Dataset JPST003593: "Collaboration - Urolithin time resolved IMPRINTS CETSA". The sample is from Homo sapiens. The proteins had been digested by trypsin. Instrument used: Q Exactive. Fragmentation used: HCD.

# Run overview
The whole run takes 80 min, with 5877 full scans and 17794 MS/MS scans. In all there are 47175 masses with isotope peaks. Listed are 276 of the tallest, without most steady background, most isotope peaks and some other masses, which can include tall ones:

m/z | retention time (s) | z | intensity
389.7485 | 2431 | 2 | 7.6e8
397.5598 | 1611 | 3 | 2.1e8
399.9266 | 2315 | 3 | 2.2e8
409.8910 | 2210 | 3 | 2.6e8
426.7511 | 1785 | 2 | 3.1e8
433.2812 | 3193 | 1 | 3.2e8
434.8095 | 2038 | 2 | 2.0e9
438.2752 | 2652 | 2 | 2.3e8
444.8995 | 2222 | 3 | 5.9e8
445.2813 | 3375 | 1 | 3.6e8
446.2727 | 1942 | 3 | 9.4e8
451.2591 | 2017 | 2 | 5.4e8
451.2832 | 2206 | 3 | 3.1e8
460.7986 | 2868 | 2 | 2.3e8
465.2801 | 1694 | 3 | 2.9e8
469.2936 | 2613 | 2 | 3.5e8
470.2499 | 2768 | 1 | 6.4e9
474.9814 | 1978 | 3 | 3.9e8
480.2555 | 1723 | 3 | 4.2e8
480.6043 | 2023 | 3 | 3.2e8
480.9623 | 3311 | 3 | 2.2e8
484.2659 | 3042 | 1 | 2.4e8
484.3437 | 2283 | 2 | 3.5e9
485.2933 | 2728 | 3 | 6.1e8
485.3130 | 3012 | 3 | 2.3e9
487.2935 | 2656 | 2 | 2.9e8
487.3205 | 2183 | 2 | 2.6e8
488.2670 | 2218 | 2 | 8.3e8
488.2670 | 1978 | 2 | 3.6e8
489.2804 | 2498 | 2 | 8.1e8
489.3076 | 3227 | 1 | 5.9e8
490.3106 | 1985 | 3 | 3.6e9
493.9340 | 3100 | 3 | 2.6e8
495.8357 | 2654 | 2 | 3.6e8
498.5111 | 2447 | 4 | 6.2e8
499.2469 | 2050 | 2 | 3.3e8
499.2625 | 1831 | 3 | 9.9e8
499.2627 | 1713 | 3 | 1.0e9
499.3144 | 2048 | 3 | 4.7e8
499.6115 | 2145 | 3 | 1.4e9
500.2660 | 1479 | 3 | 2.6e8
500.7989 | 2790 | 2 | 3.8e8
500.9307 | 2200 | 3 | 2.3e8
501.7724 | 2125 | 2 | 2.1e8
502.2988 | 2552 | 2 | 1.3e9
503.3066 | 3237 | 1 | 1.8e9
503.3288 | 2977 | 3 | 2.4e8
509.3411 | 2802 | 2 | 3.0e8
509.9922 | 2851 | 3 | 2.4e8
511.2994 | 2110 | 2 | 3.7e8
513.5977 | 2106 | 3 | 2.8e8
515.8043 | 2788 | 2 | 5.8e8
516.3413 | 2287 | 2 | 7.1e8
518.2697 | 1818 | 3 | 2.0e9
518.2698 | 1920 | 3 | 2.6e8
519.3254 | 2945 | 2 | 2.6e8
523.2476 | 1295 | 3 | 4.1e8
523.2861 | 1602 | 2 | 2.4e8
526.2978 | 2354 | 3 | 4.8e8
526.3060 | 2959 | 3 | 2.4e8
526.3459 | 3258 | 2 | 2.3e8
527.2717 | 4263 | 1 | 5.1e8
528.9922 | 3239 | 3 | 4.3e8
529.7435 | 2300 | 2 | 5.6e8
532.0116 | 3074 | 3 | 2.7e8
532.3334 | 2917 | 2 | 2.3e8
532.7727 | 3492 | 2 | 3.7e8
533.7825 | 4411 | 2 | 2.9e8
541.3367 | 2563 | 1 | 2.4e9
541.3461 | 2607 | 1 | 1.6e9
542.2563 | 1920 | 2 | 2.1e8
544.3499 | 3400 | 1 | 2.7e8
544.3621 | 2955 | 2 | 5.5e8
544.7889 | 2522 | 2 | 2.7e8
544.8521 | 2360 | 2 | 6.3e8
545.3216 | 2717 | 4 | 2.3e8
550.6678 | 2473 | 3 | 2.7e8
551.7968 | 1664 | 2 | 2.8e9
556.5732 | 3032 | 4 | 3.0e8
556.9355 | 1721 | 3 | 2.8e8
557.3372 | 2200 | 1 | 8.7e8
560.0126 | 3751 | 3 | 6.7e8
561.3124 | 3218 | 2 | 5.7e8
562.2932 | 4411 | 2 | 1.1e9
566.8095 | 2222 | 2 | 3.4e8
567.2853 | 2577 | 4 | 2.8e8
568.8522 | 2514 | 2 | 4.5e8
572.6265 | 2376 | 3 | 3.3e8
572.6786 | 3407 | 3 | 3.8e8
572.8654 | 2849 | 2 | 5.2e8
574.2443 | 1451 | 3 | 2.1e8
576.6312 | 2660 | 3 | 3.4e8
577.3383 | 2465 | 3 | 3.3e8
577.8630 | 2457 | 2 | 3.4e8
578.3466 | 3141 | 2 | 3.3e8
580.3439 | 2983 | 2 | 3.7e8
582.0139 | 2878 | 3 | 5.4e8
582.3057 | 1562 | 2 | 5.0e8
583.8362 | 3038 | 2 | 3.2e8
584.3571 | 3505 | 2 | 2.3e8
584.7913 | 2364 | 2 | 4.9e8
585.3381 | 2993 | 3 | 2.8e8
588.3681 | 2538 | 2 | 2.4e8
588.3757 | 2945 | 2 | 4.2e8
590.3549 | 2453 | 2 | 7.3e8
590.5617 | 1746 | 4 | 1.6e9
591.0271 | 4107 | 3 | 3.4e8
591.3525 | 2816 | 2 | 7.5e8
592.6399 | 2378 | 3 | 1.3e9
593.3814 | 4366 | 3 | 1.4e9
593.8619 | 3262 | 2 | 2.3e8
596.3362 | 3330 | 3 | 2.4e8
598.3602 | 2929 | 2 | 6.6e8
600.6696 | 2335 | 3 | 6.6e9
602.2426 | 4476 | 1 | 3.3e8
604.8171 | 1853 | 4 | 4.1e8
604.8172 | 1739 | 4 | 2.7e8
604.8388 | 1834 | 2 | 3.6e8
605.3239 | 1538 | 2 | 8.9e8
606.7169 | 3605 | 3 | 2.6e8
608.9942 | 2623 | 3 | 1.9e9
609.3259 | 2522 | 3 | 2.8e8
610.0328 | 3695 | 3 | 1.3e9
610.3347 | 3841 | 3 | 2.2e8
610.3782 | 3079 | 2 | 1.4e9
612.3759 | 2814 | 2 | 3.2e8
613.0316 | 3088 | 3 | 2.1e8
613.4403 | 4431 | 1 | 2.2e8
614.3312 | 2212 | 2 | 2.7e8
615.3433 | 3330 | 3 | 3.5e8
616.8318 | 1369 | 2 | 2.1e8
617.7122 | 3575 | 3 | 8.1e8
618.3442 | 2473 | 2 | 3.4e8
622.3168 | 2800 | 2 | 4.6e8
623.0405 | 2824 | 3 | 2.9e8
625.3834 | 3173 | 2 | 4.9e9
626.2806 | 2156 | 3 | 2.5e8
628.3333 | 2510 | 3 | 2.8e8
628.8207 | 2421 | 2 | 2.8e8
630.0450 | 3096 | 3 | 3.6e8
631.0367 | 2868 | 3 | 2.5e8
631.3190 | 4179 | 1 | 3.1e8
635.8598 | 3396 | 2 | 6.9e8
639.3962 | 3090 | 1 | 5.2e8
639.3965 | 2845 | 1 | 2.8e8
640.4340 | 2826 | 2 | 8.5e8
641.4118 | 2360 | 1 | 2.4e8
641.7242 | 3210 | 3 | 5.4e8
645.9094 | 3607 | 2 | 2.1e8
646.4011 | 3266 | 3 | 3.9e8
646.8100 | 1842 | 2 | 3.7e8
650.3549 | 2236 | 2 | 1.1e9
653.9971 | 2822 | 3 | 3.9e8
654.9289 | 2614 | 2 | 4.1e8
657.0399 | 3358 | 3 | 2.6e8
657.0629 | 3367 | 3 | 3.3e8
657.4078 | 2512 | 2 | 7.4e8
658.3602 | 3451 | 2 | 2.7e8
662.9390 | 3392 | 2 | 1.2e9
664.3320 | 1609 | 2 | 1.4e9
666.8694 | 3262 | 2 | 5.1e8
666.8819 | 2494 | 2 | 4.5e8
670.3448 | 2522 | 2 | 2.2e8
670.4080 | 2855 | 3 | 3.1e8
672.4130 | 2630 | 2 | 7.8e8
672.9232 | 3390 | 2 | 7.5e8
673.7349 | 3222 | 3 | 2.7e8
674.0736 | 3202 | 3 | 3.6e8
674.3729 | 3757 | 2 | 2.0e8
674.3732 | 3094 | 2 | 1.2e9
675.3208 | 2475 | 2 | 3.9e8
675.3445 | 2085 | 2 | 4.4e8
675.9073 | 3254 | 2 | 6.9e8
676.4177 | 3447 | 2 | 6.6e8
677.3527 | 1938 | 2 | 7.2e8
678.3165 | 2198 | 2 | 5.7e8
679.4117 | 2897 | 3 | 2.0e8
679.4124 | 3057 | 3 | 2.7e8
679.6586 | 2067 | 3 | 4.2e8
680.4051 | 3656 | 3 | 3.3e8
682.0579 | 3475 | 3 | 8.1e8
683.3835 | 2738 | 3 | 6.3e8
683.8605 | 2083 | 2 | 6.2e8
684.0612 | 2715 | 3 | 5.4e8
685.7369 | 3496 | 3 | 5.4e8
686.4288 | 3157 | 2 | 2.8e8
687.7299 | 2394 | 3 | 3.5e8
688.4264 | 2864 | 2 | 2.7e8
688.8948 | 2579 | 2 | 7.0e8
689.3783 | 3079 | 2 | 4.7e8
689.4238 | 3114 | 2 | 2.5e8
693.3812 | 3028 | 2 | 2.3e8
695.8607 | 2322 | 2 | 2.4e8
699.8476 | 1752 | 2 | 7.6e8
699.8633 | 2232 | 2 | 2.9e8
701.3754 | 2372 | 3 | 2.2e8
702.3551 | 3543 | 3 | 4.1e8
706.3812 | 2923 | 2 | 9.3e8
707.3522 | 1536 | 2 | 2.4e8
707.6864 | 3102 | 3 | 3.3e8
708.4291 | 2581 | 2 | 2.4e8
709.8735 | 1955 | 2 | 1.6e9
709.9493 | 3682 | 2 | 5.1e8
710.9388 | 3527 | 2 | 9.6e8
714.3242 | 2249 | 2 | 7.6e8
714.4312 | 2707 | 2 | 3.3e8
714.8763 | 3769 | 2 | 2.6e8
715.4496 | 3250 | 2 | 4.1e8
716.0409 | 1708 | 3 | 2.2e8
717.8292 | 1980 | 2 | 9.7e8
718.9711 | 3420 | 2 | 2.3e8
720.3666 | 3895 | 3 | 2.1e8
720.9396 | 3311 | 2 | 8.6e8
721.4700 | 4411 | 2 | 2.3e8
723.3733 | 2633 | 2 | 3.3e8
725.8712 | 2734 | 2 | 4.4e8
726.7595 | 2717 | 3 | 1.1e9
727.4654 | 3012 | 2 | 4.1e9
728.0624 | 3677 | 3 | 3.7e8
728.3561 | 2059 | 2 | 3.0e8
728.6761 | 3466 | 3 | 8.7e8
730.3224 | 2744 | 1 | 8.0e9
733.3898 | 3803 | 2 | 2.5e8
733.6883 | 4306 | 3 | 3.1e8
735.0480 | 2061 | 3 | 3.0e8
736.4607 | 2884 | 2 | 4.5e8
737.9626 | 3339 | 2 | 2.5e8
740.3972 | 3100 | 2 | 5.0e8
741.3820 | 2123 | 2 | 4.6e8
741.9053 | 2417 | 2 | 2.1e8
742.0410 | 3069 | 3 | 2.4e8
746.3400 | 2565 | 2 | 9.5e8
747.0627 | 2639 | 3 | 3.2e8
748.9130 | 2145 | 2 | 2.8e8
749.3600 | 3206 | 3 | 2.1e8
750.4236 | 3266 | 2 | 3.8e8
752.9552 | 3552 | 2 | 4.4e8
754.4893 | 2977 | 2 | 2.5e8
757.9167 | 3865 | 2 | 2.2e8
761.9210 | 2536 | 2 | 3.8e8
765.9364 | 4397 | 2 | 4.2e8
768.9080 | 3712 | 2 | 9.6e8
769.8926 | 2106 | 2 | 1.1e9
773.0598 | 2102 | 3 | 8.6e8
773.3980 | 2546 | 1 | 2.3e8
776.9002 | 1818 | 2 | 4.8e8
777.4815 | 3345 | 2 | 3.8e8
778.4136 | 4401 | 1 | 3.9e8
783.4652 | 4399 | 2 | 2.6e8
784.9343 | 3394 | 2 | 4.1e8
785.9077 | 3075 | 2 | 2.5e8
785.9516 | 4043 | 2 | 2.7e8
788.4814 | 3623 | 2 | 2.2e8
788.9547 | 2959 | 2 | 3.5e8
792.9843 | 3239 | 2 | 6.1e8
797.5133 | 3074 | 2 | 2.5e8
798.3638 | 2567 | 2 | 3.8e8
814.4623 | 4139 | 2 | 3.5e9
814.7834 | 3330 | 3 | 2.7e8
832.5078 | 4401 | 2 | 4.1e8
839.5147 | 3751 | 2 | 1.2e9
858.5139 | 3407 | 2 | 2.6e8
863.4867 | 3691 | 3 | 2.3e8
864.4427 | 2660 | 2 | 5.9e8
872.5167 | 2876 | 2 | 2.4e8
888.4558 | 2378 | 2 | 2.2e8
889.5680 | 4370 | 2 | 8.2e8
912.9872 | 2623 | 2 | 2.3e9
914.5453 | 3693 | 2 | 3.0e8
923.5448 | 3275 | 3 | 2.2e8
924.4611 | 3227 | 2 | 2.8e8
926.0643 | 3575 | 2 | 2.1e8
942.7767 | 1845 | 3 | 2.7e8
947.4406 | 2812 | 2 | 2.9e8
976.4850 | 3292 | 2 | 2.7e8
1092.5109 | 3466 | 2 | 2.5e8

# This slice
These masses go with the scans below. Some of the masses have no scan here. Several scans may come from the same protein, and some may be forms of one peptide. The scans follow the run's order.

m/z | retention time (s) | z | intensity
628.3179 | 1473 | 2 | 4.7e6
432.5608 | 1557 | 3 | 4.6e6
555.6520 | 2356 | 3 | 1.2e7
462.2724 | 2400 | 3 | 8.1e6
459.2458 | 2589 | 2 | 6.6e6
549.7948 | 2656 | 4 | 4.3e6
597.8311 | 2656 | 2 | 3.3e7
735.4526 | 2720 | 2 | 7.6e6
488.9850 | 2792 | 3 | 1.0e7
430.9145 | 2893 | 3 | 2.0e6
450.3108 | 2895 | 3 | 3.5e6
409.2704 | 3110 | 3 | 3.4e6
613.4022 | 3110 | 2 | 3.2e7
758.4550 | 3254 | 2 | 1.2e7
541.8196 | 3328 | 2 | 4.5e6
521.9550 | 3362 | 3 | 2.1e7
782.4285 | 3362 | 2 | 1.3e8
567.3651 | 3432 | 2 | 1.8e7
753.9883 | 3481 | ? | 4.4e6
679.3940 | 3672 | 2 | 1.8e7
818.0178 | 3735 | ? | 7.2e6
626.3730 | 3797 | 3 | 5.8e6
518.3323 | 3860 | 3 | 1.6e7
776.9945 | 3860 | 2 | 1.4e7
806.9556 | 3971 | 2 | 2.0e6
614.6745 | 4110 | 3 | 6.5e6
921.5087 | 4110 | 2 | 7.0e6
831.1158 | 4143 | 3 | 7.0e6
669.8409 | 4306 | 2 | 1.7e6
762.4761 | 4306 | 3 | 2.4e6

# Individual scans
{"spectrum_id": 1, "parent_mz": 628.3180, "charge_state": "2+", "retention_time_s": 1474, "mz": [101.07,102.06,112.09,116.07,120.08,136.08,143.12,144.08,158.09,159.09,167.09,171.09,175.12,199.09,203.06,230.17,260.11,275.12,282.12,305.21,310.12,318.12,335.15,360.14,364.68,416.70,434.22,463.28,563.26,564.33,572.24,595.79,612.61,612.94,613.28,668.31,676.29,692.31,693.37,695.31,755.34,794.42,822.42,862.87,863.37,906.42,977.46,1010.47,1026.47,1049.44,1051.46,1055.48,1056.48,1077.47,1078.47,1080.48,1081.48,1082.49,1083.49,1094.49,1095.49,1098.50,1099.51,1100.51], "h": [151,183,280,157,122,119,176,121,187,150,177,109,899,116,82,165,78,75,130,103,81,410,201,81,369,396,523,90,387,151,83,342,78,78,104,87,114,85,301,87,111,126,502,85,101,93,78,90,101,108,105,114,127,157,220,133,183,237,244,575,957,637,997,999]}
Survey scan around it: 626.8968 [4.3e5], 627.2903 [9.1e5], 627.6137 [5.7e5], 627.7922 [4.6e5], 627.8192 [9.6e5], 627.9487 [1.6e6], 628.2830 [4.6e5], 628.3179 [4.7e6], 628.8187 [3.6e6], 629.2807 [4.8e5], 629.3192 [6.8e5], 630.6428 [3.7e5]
Fragment matches:
E immonium	102.06
R-NH3 immonium	112.09
y1-NH3	158.09
y1	175.12
cleaved tag	305.21
y2-NH3	318.12
y2	335.15
internal TEE	360.14
y3	434.22
b2	463.28
y4	563.26
b3	564.33
y5	692.31
b4	693.37
a5	794.42
b5	822.42
Suggested sequence: (tmtpro)-GTTEEVC(cam)R, probability 99%
From: Eukaryotic translation initiation factor 3 subunit C-like protein (EIF3CL, B5ME19) (or a close relative)

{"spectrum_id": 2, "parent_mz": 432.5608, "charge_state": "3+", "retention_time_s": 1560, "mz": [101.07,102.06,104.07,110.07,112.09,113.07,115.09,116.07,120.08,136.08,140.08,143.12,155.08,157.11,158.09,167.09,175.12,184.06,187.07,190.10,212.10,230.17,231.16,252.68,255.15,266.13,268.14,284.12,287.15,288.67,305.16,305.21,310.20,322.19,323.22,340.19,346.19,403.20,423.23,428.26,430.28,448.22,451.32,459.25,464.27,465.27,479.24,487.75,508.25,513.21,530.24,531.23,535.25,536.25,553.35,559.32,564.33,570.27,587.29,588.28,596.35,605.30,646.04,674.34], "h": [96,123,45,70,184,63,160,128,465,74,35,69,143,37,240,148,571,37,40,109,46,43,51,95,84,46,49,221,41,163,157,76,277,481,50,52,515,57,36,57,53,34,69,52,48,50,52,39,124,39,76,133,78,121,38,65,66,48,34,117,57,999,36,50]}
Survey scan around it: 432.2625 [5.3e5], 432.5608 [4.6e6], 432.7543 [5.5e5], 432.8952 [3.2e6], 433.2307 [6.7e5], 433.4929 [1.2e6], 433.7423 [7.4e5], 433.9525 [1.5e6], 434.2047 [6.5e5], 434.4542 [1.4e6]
Fragment matches:
E immonium	102.06
R-NH3 immonium	112.09
F immonium	120.08
internal PG	155.08
y1-H2O	157.11
y1-NH3	158.09
y1	175.12
internal GE	187.07
b1^2	231.16
internal PGE	284.12
b2^2	288.67
y2-NH3	305.16
cleaved tag	305.21
y2	322.19
b3^2	346.19
b5^2	423.23
b6-NH3^2	479.24
b6^2	487.75
y4	508.25
b2-NH3	559.32
y5-H2O	587.29
y5-NH3	588.28
y5	605.30
b3-NH3	674.34
Suggested sequence: (tmtpro)-RDDPGEFR, probability 99%
From: E3 ubiquitin-protein ligase HECTD1 (HECTD1, Q9ULT8)

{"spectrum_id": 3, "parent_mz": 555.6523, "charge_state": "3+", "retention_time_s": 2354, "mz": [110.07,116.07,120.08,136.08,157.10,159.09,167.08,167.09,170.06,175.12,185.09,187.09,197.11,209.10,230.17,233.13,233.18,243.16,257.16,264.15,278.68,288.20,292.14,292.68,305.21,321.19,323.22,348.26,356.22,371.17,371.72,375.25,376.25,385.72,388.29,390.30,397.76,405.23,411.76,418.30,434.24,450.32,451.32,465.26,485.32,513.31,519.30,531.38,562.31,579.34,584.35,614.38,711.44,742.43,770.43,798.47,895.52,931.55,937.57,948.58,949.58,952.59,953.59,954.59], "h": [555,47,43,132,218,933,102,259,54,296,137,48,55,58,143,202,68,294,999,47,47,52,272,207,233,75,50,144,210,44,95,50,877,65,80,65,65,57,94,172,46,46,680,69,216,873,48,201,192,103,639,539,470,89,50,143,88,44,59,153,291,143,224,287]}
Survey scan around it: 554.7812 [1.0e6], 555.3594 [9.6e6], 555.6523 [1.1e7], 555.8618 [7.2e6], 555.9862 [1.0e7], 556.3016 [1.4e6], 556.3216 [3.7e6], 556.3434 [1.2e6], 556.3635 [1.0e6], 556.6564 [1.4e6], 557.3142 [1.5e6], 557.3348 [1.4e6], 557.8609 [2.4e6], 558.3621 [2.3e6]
Fragment matches:
H immonium	110.07
Y immonium	136.08
internal PS-CO	157.10
W immonium	159.09
internal PS-H2O	167.08
internal PS	185.09
internal HA	209.10
b2^2	257.16
b3^2	292.68
cleaved tag	305.21
a1	348.26
y3^2	356.22
internal WPS	371.17
b1	376.25
b4^2	385.72
b5^2	434.24
y1	451.32
a2	485.32
b2	513.31
b3	584.35
y2	614.38
y3	711.44
a4	742.43
b4	770.43
y4	798.47
y5	895.52
Suggested sequence: (tmtpro)-AHAWPSPYK(tmtpro), probability 99%
From: Retinoic acid-induced protein 3 (GPRC5A, Q8NFJ5)

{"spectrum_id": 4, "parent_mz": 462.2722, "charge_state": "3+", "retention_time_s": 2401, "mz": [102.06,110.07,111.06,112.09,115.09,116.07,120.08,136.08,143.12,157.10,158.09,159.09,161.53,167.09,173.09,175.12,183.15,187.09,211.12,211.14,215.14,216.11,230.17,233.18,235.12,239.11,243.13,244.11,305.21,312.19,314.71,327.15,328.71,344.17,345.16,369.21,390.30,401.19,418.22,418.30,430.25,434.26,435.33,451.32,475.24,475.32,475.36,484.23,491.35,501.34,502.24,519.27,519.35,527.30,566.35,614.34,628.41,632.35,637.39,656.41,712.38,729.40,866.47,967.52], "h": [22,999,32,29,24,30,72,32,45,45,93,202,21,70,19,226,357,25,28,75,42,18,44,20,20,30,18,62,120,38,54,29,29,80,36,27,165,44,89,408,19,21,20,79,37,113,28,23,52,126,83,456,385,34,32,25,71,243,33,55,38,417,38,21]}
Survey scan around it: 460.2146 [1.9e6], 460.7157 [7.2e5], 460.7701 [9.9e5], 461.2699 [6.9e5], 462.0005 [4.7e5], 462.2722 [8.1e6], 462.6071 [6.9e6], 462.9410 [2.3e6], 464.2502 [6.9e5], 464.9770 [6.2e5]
Fragment matches:
H immonium	110.07
R-NH3 immonium	112.09
y1-NH3	158.09
W immonium	159.09
y1	175.12
internal PI-CO	183.15
internal TH-CO	211.12
internal PI	211.14
internal IT	215.14
internal GW-CO	216.11
internal HP	235.12
internal TH	239.11
internal GW	244.11
cleaved tag	305.21
internal PIT	312.19
internal TGW-H2O	327.15
b3^2	328.71
y2-NH3	344.17
internal TGW	345.16
internal PITG	369.21
a1	390.30
y3-NH3	401.19
y3	418.22
b1	418.30
a2	491.35
b2-H2O	501.34
y4-NH3	502.24
y4	519.27
b2	519.35
y5-H2O	614.34
a3	628.41
y5	632.35
b3	656.41
y6-NH3	712.38
y6	729.40
y7	866.47
y8	967.52
Suggested sequence: (tmtpro)-LTHPITGWR, probability 99%
From: Lysophosphatidylcholine acyltransferase 2 (LPCAT2, Q7L5N7)

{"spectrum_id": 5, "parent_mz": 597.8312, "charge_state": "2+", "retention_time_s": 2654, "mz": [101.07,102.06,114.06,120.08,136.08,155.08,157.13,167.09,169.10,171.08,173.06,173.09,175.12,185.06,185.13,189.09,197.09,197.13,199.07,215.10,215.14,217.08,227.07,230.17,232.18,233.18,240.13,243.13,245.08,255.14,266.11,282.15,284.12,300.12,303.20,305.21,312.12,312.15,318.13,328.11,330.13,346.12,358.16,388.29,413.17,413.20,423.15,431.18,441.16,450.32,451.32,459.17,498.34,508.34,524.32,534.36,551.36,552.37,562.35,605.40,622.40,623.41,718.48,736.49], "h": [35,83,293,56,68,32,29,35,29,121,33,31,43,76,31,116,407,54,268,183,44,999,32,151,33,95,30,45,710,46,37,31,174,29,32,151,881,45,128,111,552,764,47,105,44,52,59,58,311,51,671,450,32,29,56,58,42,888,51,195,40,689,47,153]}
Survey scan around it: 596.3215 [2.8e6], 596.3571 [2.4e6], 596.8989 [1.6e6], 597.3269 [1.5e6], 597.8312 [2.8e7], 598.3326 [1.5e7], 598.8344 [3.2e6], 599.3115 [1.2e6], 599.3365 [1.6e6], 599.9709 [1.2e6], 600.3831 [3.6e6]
Fragment matches:
E immonium	102.06
b1	114.06
internal AT-H2O	155.08
internal LA-CO	157.13
internal AT	173.09
internal LA	185.13
internal TD-CO	189.09
b2-H2O	197.09
internal TD-H2O	199.07
b2	215.10
internal EL-CO	215.14
internal TD	217.08
internal DE-H2O	227.07
internal EL	243.13
internal DE	245.08
cleaved tag	305.21
b3-H2O	312.12
internal TDE-H2O	328.11
b3	330.13
internal TDE	346.12
internal DEL	358.16
a4	431.18
b4-H2O	441.16
y1	451.32
b4	459.17
y2-H2O	534.36
y2	552.37
y3-H2O	605.40
y3	623.41
y4-H2O	718.48
y4	736.49
Suggested sequence: (ac)-ATDELATK(tmtpro), probability 99%
From: EF-hand domain-containing protein D2 (EFHD2, Q96C19)

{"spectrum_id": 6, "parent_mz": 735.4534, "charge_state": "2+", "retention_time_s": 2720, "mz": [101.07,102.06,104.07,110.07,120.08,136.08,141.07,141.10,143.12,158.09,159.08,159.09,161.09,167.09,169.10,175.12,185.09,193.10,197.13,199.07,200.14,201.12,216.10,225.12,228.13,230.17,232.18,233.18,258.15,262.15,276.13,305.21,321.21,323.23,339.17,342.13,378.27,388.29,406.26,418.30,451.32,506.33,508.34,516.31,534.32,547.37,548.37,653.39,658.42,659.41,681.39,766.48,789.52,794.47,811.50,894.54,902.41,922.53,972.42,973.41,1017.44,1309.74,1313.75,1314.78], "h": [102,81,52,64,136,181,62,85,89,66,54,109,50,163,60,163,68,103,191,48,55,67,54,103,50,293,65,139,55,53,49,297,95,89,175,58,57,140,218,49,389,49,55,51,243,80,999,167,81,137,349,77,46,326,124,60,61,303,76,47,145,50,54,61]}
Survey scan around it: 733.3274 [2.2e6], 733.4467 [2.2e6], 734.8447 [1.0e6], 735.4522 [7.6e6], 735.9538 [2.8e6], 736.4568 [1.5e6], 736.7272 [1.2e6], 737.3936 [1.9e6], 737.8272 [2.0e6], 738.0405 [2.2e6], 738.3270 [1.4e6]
Fragment matches:
Q immonium	101.07
F immonium	120.08
internal QF	276.13
cleaved tag	305.21
a1	378.27
b1	406.26
y1	451.32
a2	506.33
b2-H2O	516.31
b2	534.32
y2	548.37
a3	653.39
y3-H2O	658.42
y3-NH3	659.41
b3	681.39
a4	766.48
y4	789.52
b4	794.47
a5	894.54
b5	922.53
Suggested sequence: (tmtpro)-TQFLQPK(tmtpro), probability 99%
From: DNA-directed RNA polymerase I subunit RPA1 (POLR1A, O95602)

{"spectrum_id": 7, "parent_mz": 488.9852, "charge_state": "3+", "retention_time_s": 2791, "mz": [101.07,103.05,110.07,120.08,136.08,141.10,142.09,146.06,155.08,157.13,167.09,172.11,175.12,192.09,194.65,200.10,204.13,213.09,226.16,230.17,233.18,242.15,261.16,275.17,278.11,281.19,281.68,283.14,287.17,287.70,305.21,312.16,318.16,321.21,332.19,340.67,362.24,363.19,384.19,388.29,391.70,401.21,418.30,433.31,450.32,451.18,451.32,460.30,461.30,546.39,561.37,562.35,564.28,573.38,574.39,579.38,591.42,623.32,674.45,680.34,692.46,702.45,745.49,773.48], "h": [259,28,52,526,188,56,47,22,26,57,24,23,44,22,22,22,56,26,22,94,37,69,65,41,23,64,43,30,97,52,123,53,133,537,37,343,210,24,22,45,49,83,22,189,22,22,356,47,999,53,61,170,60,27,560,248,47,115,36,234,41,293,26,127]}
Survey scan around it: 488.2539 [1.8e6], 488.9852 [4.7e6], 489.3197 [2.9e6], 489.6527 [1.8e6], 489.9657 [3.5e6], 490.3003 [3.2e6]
Fragment matches:
Q immonium	101.07
internal QA-CO	172.11
internal QA	200.10
y1^2	226.16
internal IQ	242.15
y2-NH3^2	281.68
cleaved tag	305.21
b1	362.24
a2	433.31
y1	451.32
b2	461.30
a3	546.39
y2-H2O	561.37
y2-NH3	562.35
b3	574.39
y2	579.38
y3-H2O	674.45
y3	692.46
b4	702.45
y4-H2O	745.49
b5	773.48
Suggested sequence: (tmtpro)-GVIQAIQK(tmtpro), probability 99%
From: Isoform B of Reticulon-4 (RTN4, Q9NQC3-2) (or a close relative)

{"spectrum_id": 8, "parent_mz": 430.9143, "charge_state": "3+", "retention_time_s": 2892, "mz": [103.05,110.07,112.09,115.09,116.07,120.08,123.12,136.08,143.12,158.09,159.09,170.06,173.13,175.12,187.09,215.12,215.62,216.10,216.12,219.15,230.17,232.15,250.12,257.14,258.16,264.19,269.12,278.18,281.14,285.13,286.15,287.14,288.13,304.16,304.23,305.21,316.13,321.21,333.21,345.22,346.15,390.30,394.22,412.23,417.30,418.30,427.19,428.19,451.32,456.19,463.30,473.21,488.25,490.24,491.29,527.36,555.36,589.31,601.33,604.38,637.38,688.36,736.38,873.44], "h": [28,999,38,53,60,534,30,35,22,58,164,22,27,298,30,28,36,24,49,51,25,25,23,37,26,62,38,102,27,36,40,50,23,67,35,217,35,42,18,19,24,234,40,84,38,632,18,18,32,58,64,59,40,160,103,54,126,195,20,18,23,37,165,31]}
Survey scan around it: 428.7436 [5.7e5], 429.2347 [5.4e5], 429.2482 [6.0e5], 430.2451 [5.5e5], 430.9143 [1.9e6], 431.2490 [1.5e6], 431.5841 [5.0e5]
Fragment matches:
H immonium	110.07
R-NH3 immonium	112.09
F immonium	120.08
y1-NH3	158.09
W immonium	159.09
y1	175.12
internal HF-CO	257.14
b2^2	278.18
internal HF	285.13
y2-H2O	286.15
y2-NH3	287.14
internal WE-CO	288.13
y2	304.16
cleaved tag	305.21
internal WE	316.13
a1	390.30
b1	418.30
y3-NH3	473.21
y3	490.24
a2	527.36
b2	555.36
y4	589.31
y5	736.38
y6	873.44
Suggested sequence: (tmtpro)-LHFVWER, probability 99%
From: Alpha-1,6-mannosyl-glycoprotein 2-beta-N-acetylglucosaminyltransferase (MGAT2, Q10469)

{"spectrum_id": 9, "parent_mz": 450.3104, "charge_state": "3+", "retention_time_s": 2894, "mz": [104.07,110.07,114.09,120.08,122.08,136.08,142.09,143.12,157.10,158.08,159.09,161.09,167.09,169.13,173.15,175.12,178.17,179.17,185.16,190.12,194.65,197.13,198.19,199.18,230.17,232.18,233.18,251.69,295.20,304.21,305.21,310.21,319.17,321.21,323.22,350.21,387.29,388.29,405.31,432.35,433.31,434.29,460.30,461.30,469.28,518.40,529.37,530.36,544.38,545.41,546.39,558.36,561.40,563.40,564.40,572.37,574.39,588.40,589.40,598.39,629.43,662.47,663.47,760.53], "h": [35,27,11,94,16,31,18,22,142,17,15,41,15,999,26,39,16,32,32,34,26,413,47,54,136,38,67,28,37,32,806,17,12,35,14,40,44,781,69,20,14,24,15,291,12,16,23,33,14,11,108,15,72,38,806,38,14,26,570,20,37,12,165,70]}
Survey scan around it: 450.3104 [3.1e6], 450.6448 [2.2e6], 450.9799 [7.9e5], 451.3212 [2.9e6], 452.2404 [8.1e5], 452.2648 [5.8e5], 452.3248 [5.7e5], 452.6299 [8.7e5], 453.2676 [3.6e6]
Fragment matches: -
Suggested sequence: no peptide assigned

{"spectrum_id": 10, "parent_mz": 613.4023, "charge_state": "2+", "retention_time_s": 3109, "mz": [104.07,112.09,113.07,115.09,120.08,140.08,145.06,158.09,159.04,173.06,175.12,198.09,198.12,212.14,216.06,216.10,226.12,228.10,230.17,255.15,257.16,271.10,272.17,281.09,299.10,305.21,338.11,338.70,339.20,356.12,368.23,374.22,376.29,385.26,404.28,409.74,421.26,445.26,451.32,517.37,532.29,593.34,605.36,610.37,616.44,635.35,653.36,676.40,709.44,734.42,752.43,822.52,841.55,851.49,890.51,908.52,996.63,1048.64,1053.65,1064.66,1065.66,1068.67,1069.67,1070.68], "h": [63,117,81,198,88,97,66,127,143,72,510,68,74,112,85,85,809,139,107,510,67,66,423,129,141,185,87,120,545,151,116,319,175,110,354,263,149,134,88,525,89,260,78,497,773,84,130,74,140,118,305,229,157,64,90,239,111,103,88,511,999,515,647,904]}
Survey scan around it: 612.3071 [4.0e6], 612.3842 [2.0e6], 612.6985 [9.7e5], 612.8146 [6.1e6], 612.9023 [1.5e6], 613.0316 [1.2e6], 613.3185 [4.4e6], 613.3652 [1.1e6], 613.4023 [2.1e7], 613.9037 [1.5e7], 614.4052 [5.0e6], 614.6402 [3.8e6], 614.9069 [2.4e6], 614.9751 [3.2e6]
Fragment matches:
R-NH3 immonium	112.09
y1-NH3	158.09
y1	175.12
y2-NH3	255.15
y4^2	257.16
y2	272.17
cleaved tag	305.21
internal PQI	339.20
y3-NH3	368.23
a1	376.29
y3	385.26
b1	404.28
b2	517.37
y5-NH3	593.34
y5	610.37
b3	616.44
y6	709.44
y7	822.52
b5	841.55
Suggested sequence: (tmtpro)-VLVPQIPR, probability 99%
From: Alpha-1,6-mannosyl-glycoprotein 2-beta-N-acetylglucosaminyltransferase (MGAT2, Q10469)

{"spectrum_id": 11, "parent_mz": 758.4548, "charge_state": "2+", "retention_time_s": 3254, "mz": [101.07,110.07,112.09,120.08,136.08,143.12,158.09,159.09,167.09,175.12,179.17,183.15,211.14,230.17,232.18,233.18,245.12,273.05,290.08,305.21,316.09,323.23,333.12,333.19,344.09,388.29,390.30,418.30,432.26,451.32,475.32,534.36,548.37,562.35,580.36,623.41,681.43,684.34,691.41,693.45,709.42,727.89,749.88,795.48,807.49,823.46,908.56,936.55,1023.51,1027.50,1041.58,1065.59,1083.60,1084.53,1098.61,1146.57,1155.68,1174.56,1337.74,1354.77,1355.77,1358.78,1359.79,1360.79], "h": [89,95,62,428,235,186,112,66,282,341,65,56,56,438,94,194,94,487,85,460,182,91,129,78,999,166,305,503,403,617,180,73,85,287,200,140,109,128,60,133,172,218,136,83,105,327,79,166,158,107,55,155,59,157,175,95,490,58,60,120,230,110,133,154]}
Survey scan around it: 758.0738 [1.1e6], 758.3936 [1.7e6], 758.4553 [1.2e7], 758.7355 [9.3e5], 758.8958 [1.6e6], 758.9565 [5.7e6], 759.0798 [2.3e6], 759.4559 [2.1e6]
Fragment matches:
F immonium	120.08
cleaved tag	305.21
a1	390.30
b1	418.30
y1	451.32
b2	475.32
a3	534.36
b3	562.35
y2	580.36
a4	681.43
b4-H2O	691.41
y3	693.45
b4	709.42
a5	795.48
y4	807.49
b5	823.46
a6	908.56
b6	936.55
y6	1041.58
b7	1065.59
y7	1098.61
Suggested sequence: (tmtpro)-LGSFNLEK(tmtpro), probability 99%
From: DNA repair protein XRCC4 (XRCC4, Q13426)

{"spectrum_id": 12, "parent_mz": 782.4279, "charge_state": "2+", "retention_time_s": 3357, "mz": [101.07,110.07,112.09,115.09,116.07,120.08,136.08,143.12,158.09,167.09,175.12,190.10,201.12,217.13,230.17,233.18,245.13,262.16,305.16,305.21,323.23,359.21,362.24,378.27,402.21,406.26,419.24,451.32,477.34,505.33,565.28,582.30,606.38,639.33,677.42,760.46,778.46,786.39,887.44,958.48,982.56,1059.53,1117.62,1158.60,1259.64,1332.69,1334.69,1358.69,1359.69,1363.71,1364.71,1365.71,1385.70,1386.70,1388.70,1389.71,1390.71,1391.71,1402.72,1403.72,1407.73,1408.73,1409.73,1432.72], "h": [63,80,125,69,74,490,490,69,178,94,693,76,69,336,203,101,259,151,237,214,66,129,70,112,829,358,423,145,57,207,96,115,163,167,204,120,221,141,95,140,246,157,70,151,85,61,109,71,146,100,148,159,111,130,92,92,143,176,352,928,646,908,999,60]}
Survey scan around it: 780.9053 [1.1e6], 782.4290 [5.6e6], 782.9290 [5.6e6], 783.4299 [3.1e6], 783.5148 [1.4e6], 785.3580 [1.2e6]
Fragment matches:
R-NH3 immonium	112.09
F immonium	120.08
Y immonium	136.08
y1-NH3	158.09
y1	175.12
internal VT	201.12
internal PF-CO	217.13
internal PF	245.13
y2-NH3	305.16
cleaved tag	305.21
a1	378.27
y3-NH3	402.21
b1	406.26
y3	419.24
a2	477.34
b2	505.33
y4-NH3	565.28
y4	582.30
b3	606.38
y5	639.33
b4	677.42
b5-H2O	760.46
b5	778.46
y6	786.39
y7	887.44
y8	958.48
b7	982.56
y9	1059.53
y10	1158.60
Suggested sequence: (tmtpro)-TVTATFGYPFR, probability 99%
From: Synaptophysin-like protein 1 (SYPL1, Q16563)

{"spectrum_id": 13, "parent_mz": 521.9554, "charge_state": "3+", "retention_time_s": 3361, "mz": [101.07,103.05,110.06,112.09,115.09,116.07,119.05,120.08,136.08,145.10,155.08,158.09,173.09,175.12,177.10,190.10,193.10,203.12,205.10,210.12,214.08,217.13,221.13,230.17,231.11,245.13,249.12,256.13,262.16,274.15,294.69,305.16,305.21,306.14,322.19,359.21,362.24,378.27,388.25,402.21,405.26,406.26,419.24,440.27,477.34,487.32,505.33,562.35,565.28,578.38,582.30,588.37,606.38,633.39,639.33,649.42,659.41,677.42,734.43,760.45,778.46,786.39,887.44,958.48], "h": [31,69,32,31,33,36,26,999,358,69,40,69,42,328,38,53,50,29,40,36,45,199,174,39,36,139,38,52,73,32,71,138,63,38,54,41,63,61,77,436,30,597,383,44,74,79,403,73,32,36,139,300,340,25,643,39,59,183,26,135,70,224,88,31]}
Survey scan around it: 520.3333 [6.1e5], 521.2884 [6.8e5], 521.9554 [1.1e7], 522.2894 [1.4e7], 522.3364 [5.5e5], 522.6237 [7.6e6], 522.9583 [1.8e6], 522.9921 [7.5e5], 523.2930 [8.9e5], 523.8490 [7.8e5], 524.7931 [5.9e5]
The same neutral mass as scan 12, at another charge and at about the same time. Shared peaks include scan 12's b5, y1, y3, y4, y5, y6, y7 and y8.
Fragment matches:
R-NH3 immonium	112.09
F immonium	120.08
Y immonium	136.08
internal TA-CO	145.10
internal TA-H2O	155.08
y1-NH3	158.09
internal TA	173.09
y1	175.12
internal FG-CO	177.10
internal FG	205.10
y3^2	210.12
internal PF-CO	217.13
internal TF-CO	221.13
internal TF-H2O	231.11
internal PF	245.13
internal TF	249.12
y2-NH3	305.16
cleaved tag	305.21
internal TFG	306.14
y2	322.19
a1	378.27
y3-NH3	402.21
b1	406.26
y3	419.24
a2	477.34
b2-H2O	487.32
b2	505.33
y4-NH3	565.28
a3	578.38
y4	582.30
b3-H2O	588.37
b3	606.38
y5	639.33
a4	649.42
b4-H2O	659.41
b4	677.42
b5-H2O	760.45
b5	778.46
y6	786.39
y7	887.44
y8	958.48
Suggested sequence: (tmtpro)-TVTATFGYPFR, probability 99%
From: Synaptophysin-like protein 1 (SYPL1, Q16563)

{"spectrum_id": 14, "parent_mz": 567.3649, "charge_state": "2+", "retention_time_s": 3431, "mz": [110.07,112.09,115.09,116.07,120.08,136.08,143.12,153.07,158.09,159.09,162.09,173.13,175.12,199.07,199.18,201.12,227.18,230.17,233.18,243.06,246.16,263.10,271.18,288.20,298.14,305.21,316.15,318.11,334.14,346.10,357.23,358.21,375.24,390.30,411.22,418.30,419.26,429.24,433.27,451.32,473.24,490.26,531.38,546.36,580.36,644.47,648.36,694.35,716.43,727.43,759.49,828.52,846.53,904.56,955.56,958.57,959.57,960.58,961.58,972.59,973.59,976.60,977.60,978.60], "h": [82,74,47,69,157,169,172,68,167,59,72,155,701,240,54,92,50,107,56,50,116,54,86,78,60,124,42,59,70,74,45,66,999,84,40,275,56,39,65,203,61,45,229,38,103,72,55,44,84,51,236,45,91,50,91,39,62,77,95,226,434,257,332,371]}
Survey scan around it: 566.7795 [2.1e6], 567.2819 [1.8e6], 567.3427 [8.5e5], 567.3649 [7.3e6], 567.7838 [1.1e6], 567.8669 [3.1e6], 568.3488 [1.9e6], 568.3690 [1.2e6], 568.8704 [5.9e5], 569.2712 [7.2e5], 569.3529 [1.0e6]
Fragment matches:
R-NH3 immonium	112.09
y1-NH3	158.09
y1	175.12
y2-NH3	271.18
y2	288.20
internal LDS-H2O	298.14
cleaved tag	305.21
internal LDS	316.15
y3-H2O	357.23
y3-NH3	358.21
y3	375.24
a1	390.30
b1	418.30
internal LLDS	429.24
y4-NH3	473.24
y4	490.26
b2	531.38
b3	644.47
y6	716.43
b4	759.49
b5-H2O	828.52
b5	846.53
Suggested sequence: (tmtpro)-LLLDSLR, probability 99%
From: Alpha-1,6-mannosyl-glycoprotein 2-beta-N-acetylglucosaminyltransferase (MGAT2, Q10469)

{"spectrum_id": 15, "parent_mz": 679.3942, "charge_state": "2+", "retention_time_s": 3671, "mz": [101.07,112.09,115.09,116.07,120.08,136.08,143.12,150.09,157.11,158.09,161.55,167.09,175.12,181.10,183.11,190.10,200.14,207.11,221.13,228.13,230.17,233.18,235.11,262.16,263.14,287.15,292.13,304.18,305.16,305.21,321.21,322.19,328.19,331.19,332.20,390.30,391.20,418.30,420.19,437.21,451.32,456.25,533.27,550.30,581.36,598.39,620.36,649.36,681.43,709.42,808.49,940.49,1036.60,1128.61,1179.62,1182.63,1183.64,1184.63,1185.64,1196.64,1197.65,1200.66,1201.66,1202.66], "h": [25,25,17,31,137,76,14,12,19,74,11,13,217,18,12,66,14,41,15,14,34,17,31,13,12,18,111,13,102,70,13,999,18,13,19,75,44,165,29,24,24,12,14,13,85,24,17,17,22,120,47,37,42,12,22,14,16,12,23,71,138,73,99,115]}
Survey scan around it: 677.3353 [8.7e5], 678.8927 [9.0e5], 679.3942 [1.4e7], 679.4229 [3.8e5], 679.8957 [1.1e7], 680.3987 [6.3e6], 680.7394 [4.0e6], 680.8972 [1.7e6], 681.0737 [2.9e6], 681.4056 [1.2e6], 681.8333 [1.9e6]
Fragment matches:
Q immonium	101.07
R-NH3 immonium	112.09
F immonium	120.08
Y immonium	136.08
y1-H2O	157.11
y1-NH3	158.09
y1	175.12
internal QV-CO	200.14
internal QV	228.13
internal YQ	292.13
y2-H2O	304.18
y2-NH3	305.16
cleaved tag	305.21
y2	322.19
internal VLD	328.19
a1	390.30
internal YQV	391.20
b1	418.30
y3-NH3	420.19
y3	437.21
internal QVLD	456.25
y4-NH3	533.27
y4	550.30
b2	581.36
y5	649.36
a3	681.43
b3	709.42
b4	808.49
y7	940.49
b6	1036.60
Suggested sequence: (tmtpro)-IYQVLDFR, probability 99%
From: General transcription factor 3C polypeptide 5 (GTF3C5, Q9Y5Q8)

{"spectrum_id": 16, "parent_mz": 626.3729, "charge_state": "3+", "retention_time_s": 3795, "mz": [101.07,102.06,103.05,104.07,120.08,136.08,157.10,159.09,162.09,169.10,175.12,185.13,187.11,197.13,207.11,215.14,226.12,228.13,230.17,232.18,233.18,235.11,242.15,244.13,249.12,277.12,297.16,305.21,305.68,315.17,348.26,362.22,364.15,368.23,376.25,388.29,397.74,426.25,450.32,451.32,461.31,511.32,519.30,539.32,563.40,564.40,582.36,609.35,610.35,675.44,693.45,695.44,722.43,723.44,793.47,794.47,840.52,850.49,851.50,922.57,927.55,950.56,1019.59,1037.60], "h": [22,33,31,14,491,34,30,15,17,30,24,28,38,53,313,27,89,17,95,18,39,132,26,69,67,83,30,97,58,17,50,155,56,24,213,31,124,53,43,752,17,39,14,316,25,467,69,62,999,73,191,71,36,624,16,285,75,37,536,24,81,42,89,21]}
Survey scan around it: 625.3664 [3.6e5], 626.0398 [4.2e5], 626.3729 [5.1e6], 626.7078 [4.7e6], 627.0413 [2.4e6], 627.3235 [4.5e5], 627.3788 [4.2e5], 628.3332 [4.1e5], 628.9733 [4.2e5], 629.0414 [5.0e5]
Fragment matches:
E immonium	102.06
F immonium	120.08
Y immonium	136.08
internal GV	157.10
internal VS-H2O	169.10
internal AL	185.13
internal VS	187.11
internal YA-CO	207.11
internal GVS-H2O	226.12
internal AGV	228.13
internal YA	235.11
internal LAG	242.15
internal GVS	244.13
internal FE-CO	249.12
internal FE	277.12
cleaved tag	305.21
internal AGVS	315.17
a1	348.26
internal SFE	364.15
b1	376.25
y1	451.32
a2	511.32
b2	539.32
y2	564.40
a3	582.36
b3	610.35
y3-H2O	675.44
y3	693.45
a4	695.44
b4	723.44
b5	794.47
y4	840.52
b6	851.50
a7	922.57
y5	927.55
b7	950.56
b8-H2O	1019.59
b8	1037.60
Suggested sequence: (tmtpro)-AYALAGVSFEIK(tmtpro), probability 99%
From: BOS complex subunit NOMO2 (NOMO2, Q5JPE7) (or a close relative)

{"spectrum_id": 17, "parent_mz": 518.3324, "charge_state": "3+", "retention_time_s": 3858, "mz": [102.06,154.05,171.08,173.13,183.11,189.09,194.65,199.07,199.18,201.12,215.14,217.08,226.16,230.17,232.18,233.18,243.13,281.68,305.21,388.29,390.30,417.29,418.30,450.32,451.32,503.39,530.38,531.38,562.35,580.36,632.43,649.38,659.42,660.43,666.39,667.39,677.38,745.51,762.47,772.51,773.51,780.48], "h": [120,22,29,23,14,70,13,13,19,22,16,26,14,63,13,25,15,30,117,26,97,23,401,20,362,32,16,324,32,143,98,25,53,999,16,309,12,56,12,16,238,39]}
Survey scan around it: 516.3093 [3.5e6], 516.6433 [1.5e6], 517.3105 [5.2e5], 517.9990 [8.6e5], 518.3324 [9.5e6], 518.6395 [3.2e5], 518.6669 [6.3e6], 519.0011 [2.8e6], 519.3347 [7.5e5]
Fragment matches:
E immonium	102.06
internal LS-CO	173.13
internal LS-H2O	183.11
internal SE-CO	189.09
internal SE-H2O	199.07
internal LS	201.12
internal IE-CO	215.14
internal SE	217.08
y1^2	226.16
internal IE	243.13
y2-H2O^2	281.68
cleaved tag	305.21
a1	390.30
b1	418.30
y1	451.32
a2	503.39
b2	531.38
y2-H2O	562.35
y2	580.36
a3	632.43
y3-H2O	649.38
b3	660.43
y3	667.39
a4	745.51
y4-H2O	762.47
b4	773.51
y4	780.48
Suggested sequence: (tmtpro)-LIEILSEK(tmtpro), probability 99%
From: Ribosome-binding protein 1 (RRBP1, Q9P2E9)

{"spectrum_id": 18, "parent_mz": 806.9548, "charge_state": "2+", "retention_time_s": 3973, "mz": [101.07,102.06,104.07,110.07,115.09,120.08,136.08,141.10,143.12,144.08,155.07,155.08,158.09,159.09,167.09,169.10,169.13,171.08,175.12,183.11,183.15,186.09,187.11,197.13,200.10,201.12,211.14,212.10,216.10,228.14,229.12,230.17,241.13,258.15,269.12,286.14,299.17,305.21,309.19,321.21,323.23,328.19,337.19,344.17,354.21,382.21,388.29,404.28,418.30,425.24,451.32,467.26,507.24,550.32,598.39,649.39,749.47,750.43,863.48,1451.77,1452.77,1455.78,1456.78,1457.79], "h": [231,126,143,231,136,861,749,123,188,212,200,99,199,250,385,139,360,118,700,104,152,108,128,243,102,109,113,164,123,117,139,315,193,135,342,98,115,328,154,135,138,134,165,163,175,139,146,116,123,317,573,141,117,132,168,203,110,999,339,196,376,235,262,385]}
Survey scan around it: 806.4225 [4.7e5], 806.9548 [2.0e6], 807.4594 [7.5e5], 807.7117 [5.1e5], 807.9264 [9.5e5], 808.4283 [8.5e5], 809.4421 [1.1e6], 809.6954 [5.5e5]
Fragment matches:
Y immonium	136.08
y1-NH3	158.09
W immonium	159.09
y1	175.12
internal SAV	258.15
cleaved tag	305.21
internal VDL	328.19
y2-NH3	344.17
y3-NH3	507.24
b3	550.32
b4	649.39
y5	750.43
b6	863.48
Suggested sequence: (tmtpro)-SSAVVDLLYWR, probability 90%
From: a variant or close relative of Isoform B of Reticulon-4 (RTN4, Q9NQC3-2)

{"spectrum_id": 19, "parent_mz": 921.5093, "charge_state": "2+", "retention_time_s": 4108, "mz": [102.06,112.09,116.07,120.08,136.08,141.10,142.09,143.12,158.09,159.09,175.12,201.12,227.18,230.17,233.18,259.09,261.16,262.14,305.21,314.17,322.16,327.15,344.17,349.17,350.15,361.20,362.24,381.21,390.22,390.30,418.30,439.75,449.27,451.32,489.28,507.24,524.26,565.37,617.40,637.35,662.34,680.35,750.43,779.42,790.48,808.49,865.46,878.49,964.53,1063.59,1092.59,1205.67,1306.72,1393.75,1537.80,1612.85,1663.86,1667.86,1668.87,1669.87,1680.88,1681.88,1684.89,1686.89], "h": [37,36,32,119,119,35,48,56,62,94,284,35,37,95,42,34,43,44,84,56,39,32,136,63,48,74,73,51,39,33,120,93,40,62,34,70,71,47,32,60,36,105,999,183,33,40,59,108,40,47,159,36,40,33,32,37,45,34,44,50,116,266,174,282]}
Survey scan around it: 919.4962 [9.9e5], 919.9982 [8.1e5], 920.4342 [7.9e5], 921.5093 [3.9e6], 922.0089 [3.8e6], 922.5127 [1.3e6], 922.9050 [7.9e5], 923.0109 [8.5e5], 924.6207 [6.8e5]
Fragment matches:
R-NH3 immonium	112.09
Y immonium	136.08
y1-NH3	158.09
W immonium	159.09
y1	175.12
internal LL	227.18
cleaved tag	305.21
internal VVD	314.17
internal YW-CO	322.16
y2-NH3	344.17
internal YW	350.15
y2	361.20
b1	362.24
b2	449.27
y3-NH3	507.24
y3	524.26
y4	637.35
b5-H2O	662.34
b5	680.35
y5	750.43
b6	779.42
y6	865.46
b7	878.49
y7	964.53
y8	1063.59
b9	1092.59
b10	1205.67
y11	1306.72
y12	1393.75
Suggested sequence: (tmtpro)-GSSGSVVVDLLYWR, probability 99%
From: Isoform B of Reticulon-4 (RTN4, Q9NQC3-2)

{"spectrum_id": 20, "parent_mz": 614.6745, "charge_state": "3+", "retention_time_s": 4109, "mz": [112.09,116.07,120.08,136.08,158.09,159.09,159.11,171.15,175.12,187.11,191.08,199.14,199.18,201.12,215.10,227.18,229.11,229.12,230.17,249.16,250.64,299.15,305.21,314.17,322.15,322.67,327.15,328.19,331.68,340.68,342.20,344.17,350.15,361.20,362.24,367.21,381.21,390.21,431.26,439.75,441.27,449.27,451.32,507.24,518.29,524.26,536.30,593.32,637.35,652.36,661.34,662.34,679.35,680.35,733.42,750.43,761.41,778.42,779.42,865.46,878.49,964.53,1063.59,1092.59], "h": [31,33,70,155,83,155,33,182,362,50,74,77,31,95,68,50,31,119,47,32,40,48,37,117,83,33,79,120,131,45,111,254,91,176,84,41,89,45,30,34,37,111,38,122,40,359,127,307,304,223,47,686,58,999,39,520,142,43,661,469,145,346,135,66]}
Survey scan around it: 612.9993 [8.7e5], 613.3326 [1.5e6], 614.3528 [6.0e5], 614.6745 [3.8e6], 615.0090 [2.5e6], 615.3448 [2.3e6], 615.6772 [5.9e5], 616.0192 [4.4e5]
The same neutral mass as scan 19, at another charge and at about the same time. The peaks in common include scan 19's y1, y2, y3, y4, y5, y6, y7 and y8.
Fragment matches:
R-NH3 immonium	112.09
Y immonium	136.08
y1-NH3	158.09
W immonium	159.09
internal SV-CO	159.11
internal VV-CO	171.15
y1	175.12
internal SV	187.11
internal VV	199.14
internal LL-CO	199.18
internal DL-CO	201.12
internal VD	215.10
internal LL	227.18
internal DL	229.12
cleaved tag	305.21
internal VVD	314.17
internal YW-CO	322.15
internal VDL	328.19
internal DLL	342.20
y2-NH3	344.17
internal YW	350.15
y2	361.20
b1	362.24
b2-H2O	431.26
internal VDLL	441.27
b2	449.27
y3-NH3	507.24
b3-H2O	518.29
y3	524.26
b3	536.30
b4	593.32
y4	637.35
a5	652.36
b5-H2O	662.34
b5	680.35
y5	750.43
b6-H2O	761.41
b6	779.42
y6	865.46
b7	878.49
y7	964.53
y8	1063.59
b9	1092.59
Suggested sequence: (tmtpro)-GSSGSVVVDLLYWR, probability 99%
From: Isoform B of Reticulon-4 (RTN4, Q9NQC3-2)

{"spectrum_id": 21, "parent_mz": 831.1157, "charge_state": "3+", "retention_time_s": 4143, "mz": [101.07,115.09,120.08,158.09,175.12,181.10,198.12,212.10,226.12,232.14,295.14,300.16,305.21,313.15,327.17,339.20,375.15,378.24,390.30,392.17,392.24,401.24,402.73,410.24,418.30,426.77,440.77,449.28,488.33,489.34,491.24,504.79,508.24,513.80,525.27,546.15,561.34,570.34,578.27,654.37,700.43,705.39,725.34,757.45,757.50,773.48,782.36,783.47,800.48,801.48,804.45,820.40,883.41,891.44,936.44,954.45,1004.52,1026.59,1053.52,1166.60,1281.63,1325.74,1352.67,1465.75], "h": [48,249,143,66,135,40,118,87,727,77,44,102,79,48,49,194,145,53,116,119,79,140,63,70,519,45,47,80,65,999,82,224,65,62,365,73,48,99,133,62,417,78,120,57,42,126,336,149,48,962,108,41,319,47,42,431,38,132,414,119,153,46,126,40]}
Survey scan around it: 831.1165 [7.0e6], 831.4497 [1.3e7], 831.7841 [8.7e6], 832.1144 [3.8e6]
Fragment matches:
Q immonium	101.07
F immonium	120.08
y1-NH3	158.09
y1	175.12
internal PQ-CO	198.12
internal PN	212.10
internal PQ	226.12
y2	232.14
internal PNT-H2O	295.14
internal LAD	300.16
cleaved tag	305.21
internal PNT	313.15
internal TPQ	327.17
internal PQL	339.20
y3-NH3	375.15
a1	390.30
y3	392.17
internal PQLA	410.24
b1	418.30
b2	489.34
y4	491.24
internal PQLAD	525.27
y5	578.27
b4	700.43
y6	725.34
a5	773.48
y7	782.36
b5-H2O	783.47
b5	801.48
y8	883.41
y9-H2O	936.44
y9	954.45
b7	1026.59
y10	1053.52
y11	1166.60
y12	1281.63
b10	1325.74
y13	1352.67
y14	1465.75
Suggested sequence: (tmtpro)-IAPNTPQLADIVATGFSVC(cam)GR, probability 99%
From: BOS complex subunit NOMO2 (NOMO2, Q5JPE7)

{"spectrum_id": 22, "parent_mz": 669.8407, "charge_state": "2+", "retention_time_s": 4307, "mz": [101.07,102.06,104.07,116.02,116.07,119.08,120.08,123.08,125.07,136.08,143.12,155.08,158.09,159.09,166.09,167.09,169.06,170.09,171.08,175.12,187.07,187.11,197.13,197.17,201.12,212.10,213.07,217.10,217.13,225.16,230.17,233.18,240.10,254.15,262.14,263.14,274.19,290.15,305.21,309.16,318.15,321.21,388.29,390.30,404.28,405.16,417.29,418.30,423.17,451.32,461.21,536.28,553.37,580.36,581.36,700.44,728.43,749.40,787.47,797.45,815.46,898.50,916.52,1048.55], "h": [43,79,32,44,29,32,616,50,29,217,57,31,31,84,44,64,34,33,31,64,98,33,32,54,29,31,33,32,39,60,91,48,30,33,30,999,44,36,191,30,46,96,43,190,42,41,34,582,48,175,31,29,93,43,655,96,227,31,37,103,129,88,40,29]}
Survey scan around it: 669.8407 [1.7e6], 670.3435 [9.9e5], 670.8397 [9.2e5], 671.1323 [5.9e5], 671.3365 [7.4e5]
Fragment matches:
F immonium	120.08
Y immonium	136.08
y1	166.09
y2	263.14
cleaved tag	305.21
a1	390.30
y3-H2O	405.16
b1	418.30
y3	423.17
a2	553.37
b2	581.36
a3	700.44
b3	728.43
a4	787.47
b4-H2O	797.45
b4	815.46
b5-H2O	898.50
Suggested sequence: (tmtpro)-LYFSTC(cam)PF, probability 99%
From: Nuclear pore complex protein Nup155 (NUP155, O75694)

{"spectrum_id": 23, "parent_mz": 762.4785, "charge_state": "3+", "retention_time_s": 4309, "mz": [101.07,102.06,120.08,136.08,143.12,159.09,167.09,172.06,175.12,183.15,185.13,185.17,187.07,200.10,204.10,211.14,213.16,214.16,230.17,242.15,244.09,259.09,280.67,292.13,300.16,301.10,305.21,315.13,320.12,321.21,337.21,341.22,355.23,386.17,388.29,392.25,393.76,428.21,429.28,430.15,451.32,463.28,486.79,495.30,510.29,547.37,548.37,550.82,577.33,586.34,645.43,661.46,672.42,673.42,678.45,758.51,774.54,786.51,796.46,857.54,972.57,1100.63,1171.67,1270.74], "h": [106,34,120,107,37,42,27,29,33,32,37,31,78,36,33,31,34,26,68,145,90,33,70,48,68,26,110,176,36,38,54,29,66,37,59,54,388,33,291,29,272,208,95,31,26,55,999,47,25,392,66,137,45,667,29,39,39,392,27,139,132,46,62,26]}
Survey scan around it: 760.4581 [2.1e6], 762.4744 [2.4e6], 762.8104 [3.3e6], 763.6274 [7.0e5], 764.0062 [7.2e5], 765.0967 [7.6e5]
Fragment matches:
Q immonium	101.07
internal PL-CO	183.15
internal IA	185.13
internal VL-CO	185.17
internal AD	187.07
internal QA	200.10
internal PL	211.14
internal VL	213.16
internal LQ-CO	214.16
internal LQ	242.15
internal DQ	244.09
internal IAD	300.16
cleaved tag	305.21
internal ADQ	315.13
internal VLQ	341.22
internal LQL	355.23
internal ADQA	386.17
b1	392.25
internal IADQ	428.21
y1	451.32
b2	463.28
internal PLIAD	510.29
y2	548.37
a4	645.43
y3	661.46
b4	673.42
a5	758.51
y4	774.54
b5	786.51
b6	857.54
b7	972.57
b8	1100.63
b9	1171.67
b10	1270.74
Suggested sequence: (tmtpro)-SAPLIADQAVLQLLPK(tmtpro), probability 99%
From: Neutral cholesterol ester hydrolase 1 (NCEH1, Q6PIU2)

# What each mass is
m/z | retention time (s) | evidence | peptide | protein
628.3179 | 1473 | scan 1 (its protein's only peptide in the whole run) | (tmtpro)-GTTEEVC(cam)R | EIF3CL (or a close relative) (rests on one peptide)
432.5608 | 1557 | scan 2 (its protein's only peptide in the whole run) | (tmtpro)-RDDPGEFR | HECTD1 (rests on one peptide)
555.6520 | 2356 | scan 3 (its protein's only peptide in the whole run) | (tmtpro)-AHAWPSPYK(tmtpro) | GPRC5A (rests on one peptide)
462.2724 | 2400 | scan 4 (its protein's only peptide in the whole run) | (tmtpro)-LTHPITGWR | LPCAT2 (rests on one peptide)
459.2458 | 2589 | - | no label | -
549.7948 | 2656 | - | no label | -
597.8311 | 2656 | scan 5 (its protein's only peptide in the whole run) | (ac)-ATDELATK(tmtpro) | EFHD2 (rests on one peptide)
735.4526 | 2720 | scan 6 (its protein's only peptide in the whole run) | (tmtpro)-TQFLQPK(tmtpro) | POLR1A (rests on one peptide)
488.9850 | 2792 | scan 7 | (tmtpro)-GVIQAIQK(tmtpro) | RTN4 (or a close relative)
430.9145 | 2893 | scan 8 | (tmtpro)-LHFVWER | MGAT2
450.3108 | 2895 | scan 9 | no label | -
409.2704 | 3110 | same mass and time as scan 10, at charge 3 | (tmtpro)-VLVPQIPR | MGAT2
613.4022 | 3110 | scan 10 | (tmtpro)-VLVPQIPR | MGAT2
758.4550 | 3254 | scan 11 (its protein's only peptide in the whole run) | (tmtpro)-LGSFNLEK(tmtpro) | XRCC4 (rests on one peptide)
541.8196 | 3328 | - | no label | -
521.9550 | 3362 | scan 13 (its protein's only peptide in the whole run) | (tmtpro)-TVTATFGYPFR | SYPL1 (rests on one peptide)
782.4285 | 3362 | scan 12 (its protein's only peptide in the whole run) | (tmtpro)-TVTATFGYPFR | SYPL1 (rests on one peptide)
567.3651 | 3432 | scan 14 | (tmtpro)-LLLDSLR | MGAT2
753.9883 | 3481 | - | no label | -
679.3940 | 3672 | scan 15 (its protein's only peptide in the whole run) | (tmtpro)-IYQVLDFR | GTF3C5 (rests on one peptide)
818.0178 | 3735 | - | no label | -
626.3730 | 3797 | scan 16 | (tmtpro)-AYALAGVSFEIK(tmtpro) | NOMO2 (or a close relative)
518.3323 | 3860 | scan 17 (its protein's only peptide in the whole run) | (tmtpro)-LIEILSEK(tmtpro) | RRBP1 (rests on one peptide)
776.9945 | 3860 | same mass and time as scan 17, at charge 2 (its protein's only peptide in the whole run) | (tmtpro)-LIEILSEK(tmtpro) | RRBP1 (rests on one peptide)
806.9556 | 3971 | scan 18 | (tmtpro)-SSAVVDLLYWR | a variant or close relative of RTN4
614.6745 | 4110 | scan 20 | (tmtpro)-GSSGSVVVDLLYWR | RTN4
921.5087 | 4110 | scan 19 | (tmtpro)-GSSGSVVVDLLYWR | RTN4
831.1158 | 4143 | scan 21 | (tmtpro)-IAPNTPQLADIVATGFSVC(cam)GR | NOMO2
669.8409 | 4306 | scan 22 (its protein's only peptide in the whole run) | (tmtpro)-LYFSTC(cam)PF | NUP155 (rests on one peptide)
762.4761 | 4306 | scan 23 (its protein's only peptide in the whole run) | (tmtpro)-SAPLIADQAVLQLLPK(tmtpro) | NCEH1 (rests on one peptide)

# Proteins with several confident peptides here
- Scans 7, 18, 19 and 20: 3 peptides of Isoform B of Reticulon-4 (RTN4, Q9NQC3-2) or of its close relatives.
- Scans 8, 10 and 14: 3 peptides of Alpha-1,6-mannosyl-glycoprotein 2-beta-N-acetylglucosaminyltransferase (MGAT2, Q10469). These scans cover residues 133-139, 238-244 and 364-371 of its 447 residues.
- Scans 16 and 21: 2 peptides of BOS complex subunit NOMO2 (NOMO2, Q5JPE7). These scans cover residues 393-413 and 872-883 of its 1267 residues. 1 of the peptides could also come from a close relative.